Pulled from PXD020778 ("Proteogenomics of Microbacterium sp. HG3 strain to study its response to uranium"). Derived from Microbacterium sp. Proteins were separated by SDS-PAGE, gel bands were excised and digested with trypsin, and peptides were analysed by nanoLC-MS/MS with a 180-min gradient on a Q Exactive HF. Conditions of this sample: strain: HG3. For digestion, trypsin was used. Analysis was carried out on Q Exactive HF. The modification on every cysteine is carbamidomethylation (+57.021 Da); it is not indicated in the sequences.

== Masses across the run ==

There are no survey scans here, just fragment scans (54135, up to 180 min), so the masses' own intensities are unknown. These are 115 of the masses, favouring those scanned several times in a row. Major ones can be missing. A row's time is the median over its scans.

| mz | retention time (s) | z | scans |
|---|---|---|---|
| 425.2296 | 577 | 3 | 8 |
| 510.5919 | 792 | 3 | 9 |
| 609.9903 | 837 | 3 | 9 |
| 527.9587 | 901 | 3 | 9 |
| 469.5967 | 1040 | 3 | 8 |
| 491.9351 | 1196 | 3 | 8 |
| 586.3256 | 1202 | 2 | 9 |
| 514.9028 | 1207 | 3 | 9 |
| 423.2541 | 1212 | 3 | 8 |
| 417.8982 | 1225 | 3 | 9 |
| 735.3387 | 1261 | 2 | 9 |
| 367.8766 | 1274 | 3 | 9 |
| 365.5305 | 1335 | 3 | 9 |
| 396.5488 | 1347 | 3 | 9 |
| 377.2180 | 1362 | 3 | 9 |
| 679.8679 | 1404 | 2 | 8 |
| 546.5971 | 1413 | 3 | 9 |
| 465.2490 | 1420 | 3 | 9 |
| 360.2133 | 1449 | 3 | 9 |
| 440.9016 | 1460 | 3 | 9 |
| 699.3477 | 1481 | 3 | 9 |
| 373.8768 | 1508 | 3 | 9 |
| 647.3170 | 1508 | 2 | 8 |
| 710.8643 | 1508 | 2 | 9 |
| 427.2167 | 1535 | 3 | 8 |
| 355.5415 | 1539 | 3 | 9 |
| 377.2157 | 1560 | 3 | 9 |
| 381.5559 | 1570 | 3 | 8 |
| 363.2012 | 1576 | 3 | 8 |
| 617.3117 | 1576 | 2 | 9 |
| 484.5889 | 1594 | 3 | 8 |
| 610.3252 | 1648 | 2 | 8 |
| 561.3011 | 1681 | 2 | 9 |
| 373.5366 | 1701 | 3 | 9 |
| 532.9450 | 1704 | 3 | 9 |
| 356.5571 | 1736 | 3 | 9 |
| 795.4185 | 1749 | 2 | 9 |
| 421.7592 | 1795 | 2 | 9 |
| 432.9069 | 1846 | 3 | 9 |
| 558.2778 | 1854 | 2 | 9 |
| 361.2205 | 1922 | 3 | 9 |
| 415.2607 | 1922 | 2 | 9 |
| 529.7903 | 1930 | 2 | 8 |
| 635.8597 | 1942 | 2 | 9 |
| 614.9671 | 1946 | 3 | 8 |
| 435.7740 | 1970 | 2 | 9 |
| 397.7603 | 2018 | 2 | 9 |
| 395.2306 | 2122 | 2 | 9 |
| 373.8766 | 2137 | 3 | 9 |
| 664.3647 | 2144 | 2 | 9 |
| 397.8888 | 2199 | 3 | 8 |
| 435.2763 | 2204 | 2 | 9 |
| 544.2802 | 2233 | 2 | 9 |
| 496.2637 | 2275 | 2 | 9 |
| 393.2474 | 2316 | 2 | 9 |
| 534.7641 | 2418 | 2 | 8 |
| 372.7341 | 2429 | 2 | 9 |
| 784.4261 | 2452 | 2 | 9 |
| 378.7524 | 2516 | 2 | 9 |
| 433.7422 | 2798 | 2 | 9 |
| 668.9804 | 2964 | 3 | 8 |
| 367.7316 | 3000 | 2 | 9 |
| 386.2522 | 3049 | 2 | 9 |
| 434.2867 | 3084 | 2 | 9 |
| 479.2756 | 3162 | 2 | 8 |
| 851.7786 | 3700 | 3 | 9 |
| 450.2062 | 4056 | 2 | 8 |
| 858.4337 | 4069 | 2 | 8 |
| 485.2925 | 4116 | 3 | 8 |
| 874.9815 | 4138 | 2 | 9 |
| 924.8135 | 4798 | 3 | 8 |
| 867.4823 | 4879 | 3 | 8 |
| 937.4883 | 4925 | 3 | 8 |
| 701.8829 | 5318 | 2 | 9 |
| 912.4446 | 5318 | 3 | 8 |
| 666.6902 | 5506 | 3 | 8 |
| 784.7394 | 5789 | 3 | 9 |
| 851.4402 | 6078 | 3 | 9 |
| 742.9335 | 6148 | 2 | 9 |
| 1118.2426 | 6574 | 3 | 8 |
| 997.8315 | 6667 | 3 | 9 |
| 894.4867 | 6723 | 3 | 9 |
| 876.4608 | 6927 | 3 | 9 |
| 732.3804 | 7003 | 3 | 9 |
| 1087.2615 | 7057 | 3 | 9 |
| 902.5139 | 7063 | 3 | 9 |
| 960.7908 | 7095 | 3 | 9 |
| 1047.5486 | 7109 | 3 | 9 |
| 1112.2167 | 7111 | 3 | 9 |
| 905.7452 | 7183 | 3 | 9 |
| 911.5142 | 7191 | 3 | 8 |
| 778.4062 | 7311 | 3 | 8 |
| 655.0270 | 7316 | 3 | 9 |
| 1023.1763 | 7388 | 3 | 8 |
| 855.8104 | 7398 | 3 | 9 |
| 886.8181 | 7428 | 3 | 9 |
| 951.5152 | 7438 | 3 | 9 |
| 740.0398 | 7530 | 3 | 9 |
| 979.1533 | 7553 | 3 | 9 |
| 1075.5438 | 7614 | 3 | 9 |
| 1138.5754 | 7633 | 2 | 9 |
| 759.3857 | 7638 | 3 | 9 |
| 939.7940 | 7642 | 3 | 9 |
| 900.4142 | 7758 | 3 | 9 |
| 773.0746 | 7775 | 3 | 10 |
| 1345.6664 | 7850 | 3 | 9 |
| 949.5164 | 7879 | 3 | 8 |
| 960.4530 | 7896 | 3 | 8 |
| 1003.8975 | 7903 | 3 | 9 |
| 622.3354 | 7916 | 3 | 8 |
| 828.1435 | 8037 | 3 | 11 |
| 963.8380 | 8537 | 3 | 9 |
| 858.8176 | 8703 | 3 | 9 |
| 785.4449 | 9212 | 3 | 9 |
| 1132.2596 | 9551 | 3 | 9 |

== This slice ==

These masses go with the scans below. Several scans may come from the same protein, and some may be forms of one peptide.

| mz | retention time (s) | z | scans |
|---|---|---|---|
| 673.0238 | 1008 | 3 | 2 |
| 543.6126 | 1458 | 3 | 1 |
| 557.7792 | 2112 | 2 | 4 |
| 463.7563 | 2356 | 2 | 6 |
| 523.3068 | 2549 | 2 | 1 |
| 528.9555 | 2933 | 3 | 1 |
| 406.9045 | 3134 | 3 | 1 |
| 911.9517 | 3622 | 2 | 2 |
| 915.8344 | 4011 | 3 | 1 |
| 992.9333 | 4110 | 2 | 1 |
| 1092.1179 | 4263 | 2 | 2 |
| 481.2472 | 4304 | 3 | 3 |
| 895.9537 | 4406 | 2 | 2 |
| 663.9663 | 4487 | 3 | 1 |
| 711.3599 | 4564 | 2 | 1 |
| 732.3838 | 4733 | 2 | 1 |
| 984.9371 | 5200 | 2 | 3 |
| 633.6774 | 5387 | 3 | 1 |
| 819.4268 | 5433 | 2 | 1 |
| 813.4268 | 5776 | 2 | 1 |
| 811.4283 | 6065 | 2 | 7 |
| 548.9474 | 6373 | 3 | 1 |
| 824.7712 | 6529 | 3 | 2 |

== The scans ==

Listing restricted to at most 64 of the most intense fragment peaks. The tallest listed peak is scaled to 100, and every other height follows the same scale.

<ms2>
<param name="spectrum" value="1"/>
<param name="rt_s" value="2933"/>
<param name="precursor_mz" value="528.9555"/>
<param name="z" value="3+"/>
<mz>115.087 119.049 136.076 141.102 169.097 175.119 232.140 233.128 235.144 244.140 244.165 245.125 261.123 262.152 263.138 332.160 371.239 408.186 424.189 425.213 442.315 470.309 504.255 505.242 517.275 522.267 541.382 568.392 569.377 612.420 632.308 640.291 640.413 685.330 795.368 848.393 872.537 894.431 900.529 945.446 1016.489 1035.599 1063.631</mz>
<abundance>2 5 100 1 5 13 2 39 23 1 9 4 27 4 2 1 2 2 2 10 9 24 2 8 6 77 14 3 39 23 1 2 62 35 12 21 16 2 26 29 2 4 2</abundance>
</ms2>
Labelled peaks:
y1 +R	175.12
y2 +S	262.15
y3 +Y	425.21
y4 +P	522.27
y5 +Y	685.33
y6 +Y	848.39
y7 +P	945.45
y8 +A	1016.49
b3 +RIT	371.24
b4 +V	470.31
b5 +V	569.38
b6 +A	640.41
b8 +PY	900.53
y2-18	244.14
y2-17	245.13
y3-17	408.19
y4-18	504.26
y4-17	505.24
a4	442.32
a5	541.38
a6	612.42
a8	872.54
AP-28 internal	141.10
AP internal	169.10
PY-28 internal	233.13
PY internal	261.12
APY internal	332.16
PYY internal	424.19
immonium Y	136.08
Possible peptides:
- RITVVAPYYPYSR (99%)
Source protein: Ribose-phosphate diphosphokinase (NMQ05_06000, A0ACD4B9B2, Microbacterium maritypicum)

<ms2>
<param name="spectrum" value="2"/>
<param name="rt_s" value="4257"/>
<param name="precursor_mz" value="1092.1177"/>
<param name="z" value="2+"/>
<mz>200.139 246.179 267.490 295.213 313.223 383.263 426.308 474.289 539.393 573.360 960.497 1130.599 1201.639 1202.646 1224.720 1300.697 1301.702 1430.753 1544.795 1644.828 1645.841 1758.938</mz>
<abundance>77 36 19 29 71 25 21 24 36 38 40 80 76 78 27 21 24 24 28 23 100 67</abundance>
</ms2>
Labelled peaks:
y2 +VK	246.18
y4 +VE	474.29
y5 +V	573.36
y10	960.50
y12 +GL	1130.60
y13 +A	1201.64
y14 +V	1300.70
y17 +TNE	1644.83
b2 +AK	200.14
b3 +L	313.22
b4 +I	426.31
b5 +L	539.39
b3-18	295.21
y13 iso1	1202.65
y14 iso1	1301.70
Possible peptides:
- AKLILTNEVAGLGSAGDVVEVK (99%)
Source protein: 50S ribosomal protein L9 (rplI, A0ACD4B6M7, Microbacterium maritypicum)

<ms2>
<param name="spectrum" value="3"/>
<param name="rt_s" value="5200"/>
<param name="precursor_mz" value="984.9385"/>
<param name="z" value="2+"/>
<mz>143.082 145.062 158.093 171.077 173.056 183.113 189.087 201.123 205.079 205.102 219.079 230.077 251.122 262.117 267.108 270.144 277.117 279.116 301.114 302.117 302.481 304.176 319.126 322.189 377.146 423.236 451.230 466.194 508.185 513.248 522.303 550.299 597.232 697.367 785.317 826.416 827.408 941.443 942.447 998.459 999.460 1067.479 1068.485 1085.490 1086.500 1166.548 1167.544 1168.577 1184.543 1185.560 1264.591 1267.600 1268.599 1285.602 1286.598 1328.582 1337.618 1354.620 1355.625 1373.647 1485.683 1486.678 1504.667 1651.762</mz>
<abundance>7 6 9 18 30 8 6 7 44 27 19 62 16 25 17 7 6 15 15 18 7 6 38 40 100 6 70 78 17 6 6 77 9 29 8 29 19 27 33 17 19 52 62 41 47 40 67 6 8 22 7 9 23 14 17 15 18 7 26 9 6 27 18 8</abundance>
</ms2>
Labelled peaks:
y2 +DA	205.08
y4 +GG	319.13
y5 +F	466.19
y6 +M	597.23
y8 +TS	785.32
b3 +AIH	322.19
b4 +E	451.23
b5 +V	550.30
b6 +F	697.37
b7 +E	826.42
b8 +D	941.44
b9 +G	998.46
b10 +S	1085.49
b11 +V	1184.54
b12 +T	1285.60
y4-18	301.11
b3-18	304.18
b10-18	1067.48
b11-18	1166.55
b12-18	1267.60
b13-18	1354.62
b14-18	1485.68
a4	423.24
a5	522.30
GS internal	145.06
TS-18 internal	171.08
DG internal	173.06
VT-18 internal	183.11
TS internal	189.09
VT internal	201.12
SM internal	219.08
GGD internal	230.08
MF-28 internal	251.12
FGG internal	262.12
HE internal	267.11
FE internal	277.12
MF internal	279.12
FGGD internal	377.15
HEVF internal	513.25
b9 iso1	999.46
b10-18 iso1	1068.49
b10 iso1	1086.50
b12 iso1	1286.60
Possible peptides:
- AIHEVFEDGSVTSMFGGDA (99%)
Source protein: Ribose-phosphate diphosphokinase (NMQ05_06000, A0ACD4B9B2, Microbacterium maritypicum)

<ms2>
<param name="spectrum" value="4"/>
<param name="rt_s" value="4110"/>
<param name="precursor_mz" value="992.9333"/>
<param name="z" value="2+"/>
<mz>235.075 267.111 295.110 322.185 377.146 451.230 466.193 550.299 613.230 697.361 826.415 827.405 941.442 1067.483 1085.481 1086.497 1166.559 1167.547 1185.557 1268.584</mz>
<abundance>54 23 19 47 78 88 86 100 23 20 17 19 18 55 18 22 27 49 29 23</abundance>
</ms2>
Compared with scan 3, the neutral mass is about 15.99 Da heavier. Recurring here: scan 3's b3, b4, b5, b6, b7, b8, b10 and y5. Shifted by that mass: that scan's y6 to 613.23.
Labelled peaks:
y5	466.19
y6 +M[Oxidation]	613.23
b3 +AIH	322.19
b4 +E	451.23
b5 +V	550.30
b6 +F	697.36
b7 +E	826.42
b8 +D	941.44
b10 +GS	1085.48
b10-18	1067.48
b11-18	1166.56
SM[Oxidation] internal	235.08
HE internal	267.11
M[Oxidation]F internal	295.11
FGGD internal	377.15
Possible peptides:
- AIHEVFEDGSVTSM[Oxidation]FGGDA (99%)
Source protein: Ribose-phosphate diphosphokinase (NMQ05_06000, A0ACD4B9B2, Microbacterium maritypicum)

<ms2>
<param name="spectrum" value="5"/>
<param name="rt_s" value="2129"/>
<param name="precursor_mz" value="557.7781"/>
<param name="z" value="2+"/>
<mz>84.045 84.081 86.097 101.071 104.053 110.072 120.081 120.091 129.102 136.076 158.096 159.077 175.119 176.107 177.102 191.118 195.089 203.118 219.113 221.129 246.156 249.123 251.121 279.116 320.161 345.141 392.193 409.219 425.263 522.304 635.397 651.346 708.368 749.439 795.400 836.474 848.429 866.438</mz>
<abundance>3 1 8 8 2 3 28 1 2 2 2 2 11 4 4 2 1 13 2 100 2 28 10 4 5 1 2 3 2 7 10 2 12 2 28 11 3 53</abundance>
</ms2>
Labelled peaks:
y1 +R	175.12
y2 +A	246.16
y3 +Y	409.22
y4 +I	522.30
y5 +E	651.35
y6 +G	708.37
y7 +S	795.40
y8 +A	866.44
b2 +TF	249.12
b3 +A	320.16
y3-17	392.19
y8-18	848.43
a2	221.13
AS internal	159.08
FA-28 internal	191.12
FA internal	219.11
ASGE internal	345.14
immonium E-18	84.05
immonium L/I	86.10
immonium F	120.08
immonium Y	136.08
Possible peptides:
- TFASGEIYAR (99%)
Source protein: Ribose-phosphate diphosphokinase (NMQ05_06000, A0ACD4B9B2, Microbacterium maritypicum)

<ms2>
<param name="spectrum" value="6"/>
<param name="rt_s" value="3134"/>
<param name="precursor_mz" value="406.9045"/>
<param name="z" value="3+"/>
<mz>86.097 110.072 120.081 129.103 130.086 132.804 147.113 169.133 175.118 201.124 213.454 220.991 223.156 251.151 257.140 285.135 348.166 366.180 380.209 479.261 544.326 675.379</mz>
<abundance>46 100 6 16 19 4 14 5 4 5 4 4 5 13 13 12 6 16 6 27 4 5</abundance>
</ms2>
Labelled peaks:
y1 +K	147.11
y4 +HFL	544.33
b2 +HL	251.15
b3 +D	366.18
b4 +I	479.26
b6 +PV	675.38
y1-18	129.10
y1-17	130.09
b3-18	348.17
a2	223.16
HF-28 internal	257.14
HF internal	285.14
immonium L/I	86.10
immonium H	110.07
immonium F	120.08
Possible peptides:
- HLDIPVHFLK (99%)
Source protein: HTH cro/C1-type domain-containing protein (MLI01_04150, A0A4Y4B4X3, Microbacterium maritypicum)

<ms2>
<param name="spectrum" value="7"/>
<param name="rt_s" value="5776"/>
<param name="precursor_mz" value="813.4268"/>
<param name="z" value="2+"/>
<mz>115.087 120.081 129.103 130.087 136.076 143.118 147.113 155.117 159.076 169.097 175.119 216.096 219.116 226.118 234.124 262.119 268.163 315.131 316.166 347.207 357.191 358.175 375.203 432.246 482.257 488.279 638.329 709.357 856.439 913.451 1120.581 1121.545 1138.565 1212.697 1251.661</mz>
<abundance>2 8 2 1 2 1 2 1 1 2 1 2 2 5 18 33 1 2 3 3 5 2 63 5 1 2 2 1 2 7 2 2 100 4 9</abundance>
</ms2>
Labelled peaks:
y1 +R	175.12
y5	638.33
y6 +A	709.36
y7 +F	856.44
y8 +G	913.45
y10 +PQ	1138.57
y11 +I	1251.66
b2 +NF	262.12
b3 +L	375.20
b4 +I	488.28
y10-17	1121.55
b3-18	357.19
b3-17	358.18
a2	234.12
a3	347.21
PQ internal	226.12
immonium F	120.08
Possible peptides:
- NFLIPQGFATAW[Trp->Kynurenin]TR (85%)
Source protein: 50S ribosomal protein L9 (rplI, A0ACD4B6M7, Microbacterium maritypicum)

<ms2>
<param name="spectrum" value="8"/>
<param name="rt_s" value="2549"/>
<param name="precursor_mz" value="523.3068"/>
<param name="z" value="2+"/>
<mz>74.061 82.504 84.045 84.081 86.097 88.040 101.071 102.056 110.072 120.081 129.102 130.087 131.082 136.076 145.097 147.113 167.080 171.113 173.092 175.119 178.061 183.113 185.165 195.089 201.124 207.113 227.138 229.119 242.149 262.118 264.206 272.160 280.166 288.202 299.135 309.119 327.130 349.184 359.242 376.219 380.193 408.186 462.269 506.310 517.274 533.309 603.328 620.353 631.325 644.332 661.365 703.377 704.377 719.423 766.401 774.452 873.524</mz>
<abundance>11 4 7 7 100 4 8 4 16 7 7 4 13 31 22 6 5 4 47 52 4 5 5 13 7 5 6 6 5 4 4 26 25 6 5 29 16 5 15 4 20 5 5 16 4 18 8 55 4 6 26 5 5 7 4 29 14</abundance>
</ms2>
Labelled peaks:
y1 +R	175.12
y3 +SS	349.18
y4 +L	462.27
y5 +A	533.31
y6 +Q	661.37
y7 +L	774.45
y8 +V	873.52
b2 +TA	173.09
b3 +V	272.16
y6-17	644.33
a1	74.06
a2	145.10
AV internal	171.11
LS-18 internal	183.11
LS internal	201.12
LQ internal	242.15
immonium Q-17	84.05
immonium L/I	86.10
immonium Q	101.07
Possible peptides:
- TAVLQALSSR (90%)
Source protein: HTH cro/C1-type domain-containing protein (MLI01_04150, A0A4Y4B4X3, Microbacterium maritypicum)

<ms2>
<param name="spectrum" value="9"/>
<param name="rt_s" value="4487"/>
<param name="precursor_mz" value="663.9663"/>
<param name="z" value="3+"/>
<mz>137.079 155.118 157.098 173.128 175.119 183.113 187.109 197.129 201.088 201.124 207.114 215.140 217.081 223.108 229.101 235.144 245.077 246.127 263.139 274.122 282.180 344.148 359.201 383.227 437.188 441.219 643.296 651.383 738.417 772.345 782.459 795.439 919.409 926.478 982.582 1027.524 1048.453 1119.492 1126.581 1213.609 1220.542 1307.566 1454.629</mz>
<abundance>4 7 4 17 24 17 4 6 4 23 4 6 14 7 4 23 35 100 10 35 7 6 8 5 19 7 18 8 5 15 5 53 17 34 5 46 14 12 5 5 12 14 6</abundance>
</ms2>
Labelled peaks:
y1 +R	175.12
y3 +HE	441.22
y5 +AM	643.30
y6 +E	772.35
y7 +F	919.41
y8 +E	1048.45
y9 +A	1119.49
y10 +T	1220.54
y11 +S	1307.57
y12 +F	1454.63
b2 +CL	274.12
b3 +Y	437.19
a2	246.13
AE internal	201.09
YV-28 internal	235.14
YV internal	263.14
Possible peptides:
- CLYVFSTAEFEAMHER (99%)
Source protein: Division/cell wall cluster transcriptional repressor MraZ (mraZ, A0ACD4B9V0, Microbacterium maritypicum)
Likely interfering peptide: LSVTMGSYSLLR, 2+, precursor 663.86. Ions: b2 201.12, y5 651.38, y6 738.42, y7 795.44, y8 926.48, y9 1027.52

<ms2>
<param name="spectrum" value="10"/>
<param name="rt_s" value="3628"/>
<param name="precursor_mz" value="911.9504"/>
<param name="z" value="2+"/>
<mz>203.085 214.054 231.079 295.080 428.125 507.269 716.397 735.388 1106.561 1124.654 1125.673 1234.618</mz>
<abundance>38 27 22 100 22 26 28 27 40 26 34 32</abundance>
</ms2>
Labelled peaks:
y6	716.40
y10	1124.65
b2 +M[Oxidation]M[Oxidation]	295.08
b2-64	231.08
Possible peptides:
- M[Oxidation]M[Oxidation]TSDTPLVVVENVQK (60%)
Source protein: ABC-type polar-amino-acid transporter (gluA, A0A4Y4B3Q7, Microbacterium maritypicum), if the peptide is right

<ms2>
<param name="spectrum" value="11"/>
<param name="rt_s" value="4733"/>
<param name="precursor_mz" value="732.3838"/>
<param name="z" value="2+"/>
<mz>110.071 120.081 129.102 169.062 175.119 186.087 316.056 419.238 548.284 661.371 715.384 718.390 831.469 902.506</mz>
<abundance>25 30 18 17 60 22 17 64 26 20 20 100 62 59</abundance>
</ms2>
Labelled peaks:
y1 +R	175.12
y3 +PF	419.24
y4 +E	548.28
y5 +I	661.37
y6 +G	718.39
y7 +L	831.47
y8 +A	902.51
b2 +GQ	186.09
b2-17	169.06
immonium F	120.08
Possible peptides:
- GQTFQALGIEPFR (99%)
Source protein: HTH cro/C1-type domain-containing protein (MLI01_04150, A0A4Y4B4X3, Microbacterium maritypicum)

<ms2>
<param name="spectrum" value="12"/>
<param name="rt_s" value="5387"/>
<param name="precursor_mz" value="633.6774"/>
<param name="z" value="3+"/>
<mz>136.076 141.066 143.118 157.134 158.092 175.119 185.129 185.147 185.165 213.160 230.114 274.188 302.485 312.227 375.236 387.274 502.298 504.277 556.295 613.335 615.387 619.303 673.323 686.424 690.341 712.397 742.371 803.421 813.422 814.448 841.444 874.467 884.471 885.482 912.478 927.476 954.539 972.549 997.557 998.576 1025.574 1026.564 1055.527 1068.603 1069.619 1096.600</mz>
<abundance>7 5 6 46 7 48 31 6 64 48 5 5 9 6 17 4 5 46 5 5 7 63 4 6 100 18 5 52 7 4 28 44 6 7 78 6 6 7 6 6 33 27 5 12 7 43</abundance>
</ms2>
Labelled peaks:
y1 +R	175.12
y2 +V	274.19
y3 +T	375.24
y4 +E	504.28
y5 +D	619.30
y6 +A	690.34
y7 +L	803.42
y8 +A	874.47
b2 +VL	213.16
b6	712.40
b7 +E	841.44
b8 +A	912.48
b9 +L	1025.57
b10 +A	1096.60
b15^2	813.42
y1-17	158.09
y6-17	673.32
a2	185.17
a10	1068.60
AL-28 internal	157.13
AL internal	185.13
Possible peptides:
- VLDRLDEALALADETVR (99%)

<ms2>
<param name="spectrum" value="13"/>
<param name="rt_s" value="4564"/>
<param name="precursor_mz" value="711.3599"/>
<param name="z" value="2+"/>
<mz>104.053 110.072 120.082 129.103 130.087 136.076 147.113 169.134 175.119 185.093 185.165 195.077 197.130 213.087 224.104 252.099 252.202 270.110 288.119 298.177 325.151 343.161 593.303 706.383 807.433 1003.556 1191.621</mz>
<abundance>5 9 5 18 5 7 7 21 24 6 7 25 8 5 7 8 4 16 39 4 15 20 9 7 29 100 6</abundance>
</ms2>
Labelled peaks:
y1 +R	175.12
y5	593.30
y6 +L	706.38
y7 +T	807.43
y9 +PV	1003.56
y11 +GM	1191.62
b3 +ETG	288.12
b2-18	213.09
b3-18	270.11
PV-28 internal	169.13
PV internal	197.13
PVT internal	298.18
immonium M	104.05
immonium F	120.08
Possible peptides:
- ETGMPVTLGFVDR (99%)
Source protein: Acyl-phosphate glycerol 3-phosphate acyltransferase (F6W70_05325, A0AAD3ZZC2, Microbacterium maritypicum)

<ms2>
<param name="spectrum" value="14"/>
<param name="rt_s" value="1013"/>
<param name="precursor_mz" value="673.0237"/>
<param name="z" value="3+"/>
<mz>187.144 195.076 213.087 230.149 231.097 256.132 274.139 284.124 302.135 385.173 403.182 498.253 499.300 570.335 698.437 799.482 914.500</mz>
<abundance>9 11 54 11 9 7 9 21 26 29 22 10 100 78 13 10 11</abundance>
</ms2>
Labelled peaks: no assignments
Possible peptides: no reliable match

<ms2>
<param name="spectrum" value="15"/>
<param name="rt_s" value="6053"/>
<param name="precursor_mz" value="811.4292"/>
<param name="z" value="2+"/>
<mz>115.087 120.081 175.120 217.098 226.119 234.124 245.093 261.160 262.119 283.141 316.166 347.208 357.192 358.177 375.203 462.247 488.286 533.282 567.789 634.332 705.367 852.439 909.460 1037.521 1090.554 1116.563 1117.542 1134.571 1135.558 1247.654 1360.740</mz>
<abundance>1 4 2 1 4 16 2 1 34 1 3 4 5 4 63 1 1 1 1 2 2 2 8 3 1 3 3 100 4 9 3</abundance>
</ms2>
Against scan 7, the neutral mass is about 4.00 Da lighter. Shared peaks include scan 7's b2, b3, b4 and y1. Moved by the same mass: that scan's y5 to 634.33, y6 to 705.37, y7 to 852.44, y8 to 909.46, y10 to 1134.57.
Labelled peaks:
y1 +R	175.12
y3 +WT	462.25
y4 +A	533.28
y5 +T	634.33
y6 +A	705.37
y7 +F	852.44
y8 +G	909.46
y9 +Q	1037.52
y10 +P	1134.57
y10^2	567.79
y11 +I	1247.65
y12 +L	1360.74
b2 +NF	262.12
b3 +L	375.20
b4 +I	488.29
y10-18	1116.56
y10-17	1117.54
b2-17	245.09
b3-18	357.19
b3-17	358.18
a2	234.12
a3	347.21
PQ internal	226.12
FL internal	261.16
PQG internal	283.14
immonium F	120.08
Possible peptides:
- NFLIPQGFATAWTR (99%)
Source protein: 50S ribosomal protein L9 (rplI, A0ACD4B6M7, Microbacterium maritypicum)

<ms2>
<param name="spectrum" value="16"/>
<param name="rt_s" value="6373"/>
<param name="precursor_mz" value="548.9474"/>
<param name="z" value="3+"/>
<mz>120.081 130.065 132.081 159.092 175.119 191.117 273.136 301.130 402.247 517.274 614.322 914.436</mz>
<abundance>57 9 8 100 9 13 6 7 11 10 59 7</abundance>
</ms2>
Labelled peaks:
y1 +R	175.12
y3 +VQ	402.25
y4 +D	517.27
y5 +P	614.32
a2	191.12
WN-28 internal	273.14
WN internal	301.13
immonium F	120.08
immonium W	159.09
Possible peptides:
- AFWNLVNWPDVQR (90%)

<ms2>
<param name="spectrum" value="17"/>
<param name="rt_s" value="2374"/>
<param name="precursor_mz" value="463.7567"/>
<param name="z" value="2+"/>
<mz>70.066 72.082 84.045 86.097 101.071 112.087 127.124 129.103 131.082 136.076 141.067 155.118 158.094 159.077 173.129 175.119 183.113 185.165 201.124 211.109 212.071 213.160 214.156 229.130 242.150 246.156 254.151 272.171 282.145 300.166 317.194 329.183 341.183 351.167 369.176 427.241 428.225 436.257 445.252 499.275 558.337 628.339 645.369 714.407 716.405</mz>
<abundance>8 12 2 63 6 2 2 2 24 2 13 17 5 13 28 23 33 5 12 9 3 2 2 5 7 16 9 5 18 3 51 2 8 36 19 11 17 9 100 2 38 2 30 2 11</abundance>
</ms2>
Labelled peaks:
y1 +R	175.12
y2 +A	246.16
y3 +A	317.19
y4 +Q	445.25
y5 +I	558.34
y6 +S	645.37
y7 +A	716.41
b2 +[Gln->pyro-Glu]-QV	211.11
b3 +A	282.15
b4 +S	369.18
y1-17	158.09
y2-17	229.13
y3-17	300.17
y4-18	427.24
y4-17	428.23
y6-17	628.34
b4-18	351.17
a1	84.05
a2	183.11
a3	254.15
a4	341.18
AS-28 internal	131.08
AS-18 internal	141.07
AS internal	159.08
SI-28 internal	173.13
SI internal	201.12
IQ-28 internal	214.16
IQ internal	242.15
SIQ internal	329.18
immonium V	72.08
immonium L/I	86.10
immonium Q	101.07
immonium R-17	112.09
Possible peptides:
- [Gln->pyro-Glu]-QVASIQAAR (99%)
Source protein: 50S ribosomal protein L9 (rplI, A0ACD4B6M7, Microbacterium maritypicum)

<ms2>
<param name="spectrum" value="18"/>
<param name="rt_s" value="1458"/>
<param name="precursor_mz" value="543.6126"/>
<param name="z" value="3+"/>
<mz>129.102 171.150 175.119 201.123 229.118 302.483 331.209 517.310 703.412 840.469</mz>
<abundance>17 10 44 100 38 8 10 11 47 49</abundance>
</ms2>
Labelled peaks:
y1 +R	175.12
y3 +GV	331.21
y5 +SV	517.31
y7 +SV	703.41
y8 +H	840.47
b2 +VE	229.12
a2	201.12
Possible peptides:
- VESSSEGLHSVSVGVR (90%)
Source protein: HTH cro/C1-type domain-containing protein (MLI01_04150, A0A4Y4B4X3, Microbacterium maritypicum)

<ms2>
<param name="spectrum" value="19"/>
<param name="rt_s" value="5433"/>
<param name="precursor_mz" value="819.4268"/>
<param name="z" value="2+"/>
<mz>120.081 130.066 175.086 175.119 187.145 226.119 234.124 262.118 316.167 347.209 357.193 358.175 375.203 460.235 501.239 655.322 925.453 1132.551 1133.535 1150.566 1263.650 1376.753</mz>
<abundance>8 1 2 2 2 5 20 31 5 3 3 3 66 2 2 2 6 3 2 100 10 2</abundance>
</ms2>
Labelled peaks:
y1 +R	175.12
y8	925.45
y10 +PQ	1150.57
y11 +I	1263.65
b2 +NF	262.12
b3 +L	375.20
y3-18	460.24
y10-18	1132.55
y10-17	1133.54
b3-18	357.19
b3-17	358.18
a2	234.12
a3	347.21
PQ internal	226.12
immonium F	120.08
Possible peptides:
- NFLIPQGFATAW[Oxidation]TR (35%)
Source protein: 50S ribosomal protein L9 (rplI, A0ACD4B6M7, Microbacterium maritypicum), if the peptide is right

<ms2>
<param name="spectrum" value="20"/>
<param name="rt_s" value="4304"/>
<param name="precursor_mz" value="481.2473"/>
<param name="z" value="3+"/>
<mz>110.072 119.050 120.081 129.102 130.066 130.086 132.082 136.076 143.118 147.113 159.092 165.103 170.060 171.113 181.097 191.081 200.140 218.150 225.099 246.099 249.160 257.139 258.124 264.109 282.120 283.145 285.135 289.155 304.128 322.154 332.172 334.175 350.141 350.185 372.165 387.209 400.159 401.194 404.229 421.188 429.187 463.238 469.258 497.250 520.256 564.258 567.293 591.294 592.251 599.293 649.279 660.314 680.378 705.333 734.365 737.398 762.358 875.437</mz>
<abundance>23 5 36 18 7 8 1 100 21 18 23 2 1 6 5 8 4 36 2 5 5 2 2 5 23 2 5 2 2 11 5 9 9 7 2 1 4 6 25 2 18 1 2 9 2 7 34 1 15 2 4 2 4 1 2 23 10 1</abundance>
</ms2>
Labelled peaks:
y1 +K	147.11
y2 +A	218.15
y3 +W	404.23
y4 +Y	567.29
y5 +L	680.38
y6 +G	737.40
b3 +GSH	282.12
b4 +F	429.19
b5 +Y	592.25
b6 +L	705.33
b7 +G	762.36
b8 +L	875.44
y1-18	129.10
y1-17	130.09
y2-18	200.14
b3-18	264.11
a4	401.19
a5	564.26
a7	734.37
LG-28 internal	143.12
LG internal	171.11
SH internal	225.10
HF-28 internal	257.14
WA internal	258.12
HF internal	285.14
YLG internal	334.18
SHF internal	372.17
YWA internal	421.19
LYW internal	463.24
GLYW internal	520.26
immonium H	110.07
immonium F	120.08
immonium Y	136.08
immonium W	159.09
Possible peptides:
- GSHFYLGLYWAK (99%)

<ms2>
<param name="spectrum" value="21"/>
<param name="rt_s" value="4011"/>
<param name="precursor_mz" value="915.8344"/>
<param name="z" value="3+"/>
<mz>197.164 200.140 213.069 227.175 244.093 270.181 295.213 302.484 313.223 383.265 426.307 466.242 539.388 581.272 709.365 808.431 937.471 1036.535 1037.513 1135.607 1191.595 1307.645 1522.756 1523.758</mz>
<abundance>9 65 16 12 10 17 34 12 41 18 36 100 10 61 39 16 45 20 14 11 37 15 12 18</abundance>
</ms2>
Against scan 2, the neutral mass is about 562.26 Da heavier. Recurring here: scan 2's b2, b3, b4 and b5. Moved by the same mass: that scan's y2 to 808.43 (y7 here), y4 to 1036.54 (y9 here), y5 to 1135.61 (y10 here), y10 to 1522.76 (y15 here).
Labelled peaks:
y4	466.24
y5 +N[Deamidated]	581.27
y6 +K	709.37
y7 +V	808.43
y8 +E	937.47
y9 +V	1036.54
y10 +V	1135.61
y12 +GD	1307.65
y15 +GSA	1522.76
b2 +AK	200.14
b3 +L	313.22
b4 +I	426.31
b5 +L	539.39
b3-18	295.21
LI internal	227.18
NE internal	244.09
y15 iso1	1523.76
Possible peptides:
- AKLILTNEVAGLGSAGDVVEVKN[Deamidated]GYAR (98%)
Source protein: 50S ribosomal protein L9 (rplI, A0ACD4B6M7, Microbacterium maritypicum)

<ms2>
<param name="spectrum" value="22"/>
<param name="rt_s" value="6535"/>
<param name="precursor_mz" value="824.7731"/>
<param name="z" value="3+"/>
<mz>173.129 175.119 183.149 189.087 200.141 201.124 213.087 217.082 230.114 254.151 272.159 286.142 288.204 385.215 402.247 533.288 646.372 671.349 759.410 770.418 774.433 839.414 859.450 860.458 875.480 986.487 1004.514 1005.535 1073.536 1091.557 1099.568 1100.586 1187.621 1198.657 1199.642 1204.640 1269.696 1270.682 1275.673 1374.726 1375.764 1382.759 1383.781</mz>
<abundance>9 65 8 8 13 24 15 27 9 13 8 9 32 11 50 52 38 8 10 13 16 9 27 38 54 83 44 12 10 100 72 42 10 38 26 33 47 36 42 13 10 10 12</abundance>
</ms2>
Labelled peaks: no assignments
Possible peptides: unknown

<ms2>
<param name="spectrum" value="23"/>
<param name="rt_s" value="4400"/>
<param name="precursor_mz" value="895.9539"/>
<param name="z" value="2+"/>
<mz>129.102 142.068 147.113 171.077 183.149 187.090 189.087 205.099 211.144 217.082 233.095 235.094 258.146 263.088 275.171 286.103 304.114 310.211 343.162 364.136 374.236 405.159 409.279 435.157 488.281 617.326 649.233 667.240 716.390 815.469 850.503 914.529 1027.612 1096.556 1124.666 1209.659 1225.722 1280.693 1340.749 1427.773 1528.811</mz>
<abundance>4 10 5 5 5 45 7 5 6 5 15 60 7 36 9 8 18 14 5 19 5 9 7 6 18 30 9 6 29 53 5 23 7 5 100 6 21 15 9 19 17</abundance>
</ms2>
Labelled peaks:
y1 +K	147.11
y2 +Q	275.17
y3 +V	374.24
y4 +N	488.28
y5 +E	617.33
y6 +V	716.39
y7 +V	815.47
y8 +V	914.53
y9 +L	1027.61
y10 +P	1124.67
y11 +T	1225.72
y12 +D	1340.75
y13 +S	1427.77
y14 +T	1528.81
b2 +MM	263.09
b3 +T	364.14
b6 +SDT	667.24
y1-18	129.10
y2-17	258.15
b6-18	649.23
a2	235.09
TS-18 internal	171.08
PL-28 internal	183.15
TS internal	189.09
MT-28 internal	205.10
PL internal	211.14
DT internal	217.08
MT internal	233.10
TSD-18 internal	286.10
TSD internal	304.11
PLV internal	310.21
VEN internal	343.16
TSDT internal	405.16
PLVV internal	409.28
MTSD internal	435.16
Possible peptides:
- MMTSDTPLVVVENVQK (99%)
Source protein: ABC-type polar-amino-acid transporter (gluA, A0A4Y4B3Q7, Microbacterium maritypicum)

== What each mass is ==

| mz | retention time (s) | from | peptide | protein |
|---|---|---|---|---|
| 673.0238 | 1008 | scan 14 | unassigned | - |
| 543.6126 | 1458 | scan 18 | VESSSEGLHSVSVGVR | HTH cro/C1-type domain-containing protein (A0A4Y4B4X3) |
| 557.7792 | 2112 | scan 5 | TFASGEIYAR | Ribose-phosphate diphosphokinase (A0ACD4B9B2) |
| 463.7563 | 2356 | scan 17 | [Gln->pyro-Glu]-QVASIQAAR | rplI |
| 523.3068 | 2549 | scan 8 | TAVLQALSSR | HTH cro/C1-type domain-containing protein (A0A4Y4B4X3) |
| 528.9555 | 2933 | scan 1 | RITVVAPYYPYSR | Ribose-phosphate diphosphokinase (A0ACD4B9B2) |
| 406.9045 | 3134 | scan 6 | HLDIPVHFLK | HTH cro/C1-type domain-containing protein (A0A4Y4B4X3) |
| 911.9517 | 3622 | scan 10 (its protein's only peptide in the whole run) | M[Oxidation]M[Oxidation]TSDTPLVVVENVQK (uncertain) | gluA, if the peptide is right (rests on one peptide) |
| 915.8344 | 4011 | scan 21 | AKLILTNEVAGLGSAGDVVEVKN[Deamidated]GYAR | rplI |
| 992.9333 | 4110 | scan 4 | AIHEVFEDGSVTSM[Oxidation]FGGDA | Ribose-phosphate diphosphokinase (A0ACD4B9B2) |
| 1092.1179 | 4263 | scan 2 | AKLILTNEVAGLGSAGDVVEVK | rplI |
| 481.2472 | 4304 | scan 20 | GSHFYLGLYWAK | - |
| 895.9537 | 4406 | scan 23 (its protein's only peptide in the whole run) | MMTSDTPLVVVENVQK | gluA (rests on one peptide) |
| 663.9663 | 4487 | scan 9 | CLYVFSTAEFEAMHER | mraZ |
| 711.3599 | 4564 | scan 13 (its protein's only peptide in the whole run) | ETGMPVTLGFVDR | Acyl-phosphate glycerol 3-phosphate acyltransferase (A0AAD3ZZC2) (rests on one peptide) |
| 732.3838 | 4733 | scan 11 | GQTFQALGIEPFR | HTH cro/C1-type domain-containing protein (A0A4Y4B4X3) |
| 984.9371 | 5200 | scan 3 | AIHEVFEDGSVTSMFGGDA | Ribose-phosphate diphosphokinase (A0ACD4B9B2) |
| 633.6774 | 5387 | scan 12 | VLDRLDEALALADETVR | - |
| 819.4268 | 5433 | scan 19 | NFLIPQGFATAW[Oxidation]TR (only a guess) | rplI, if the peptide is right |
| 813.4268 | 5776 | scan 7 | NFLIPQGFATAW[Trp->Kynurenin]TR | rplI |
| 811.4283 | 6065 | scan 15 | NFLIPQGFATAWTR | rplI |
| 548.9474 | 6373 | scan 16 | AFWNLVNWPDVQR | - |
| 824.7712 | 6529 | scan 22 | unassigned | - |

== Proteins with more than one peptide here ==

- Scans 1, 3, 4 and 5: 3 peptides of Ribose-phosphate diphosphokinase (NMQ05_06000, A0ACD4B9B2, Microbacterium maritypicum). These scans cover residues 58-67, 108-120 and 326-344 of its 344 residues.
- Scans 2, 7, 15, 17 and 21: 4 peptides of 50S ribosomal protein L9 (rplI, A0ACD4B6M7, Microbacterium maritypicum). These scans cover residues 2-42 and 47-55 of its 150 residues. Scan 19 may belong here too.
- Scans 6, 8, 11 and 18: 4 peptides of HTH cro/C1-type domain-containing protein (MLI01_04150, A0A4Y4B4X3, Microbacterium maritypicum). These scans cover residues 95-107, 231-240, 314-323 and 390-405 of its 483 residues.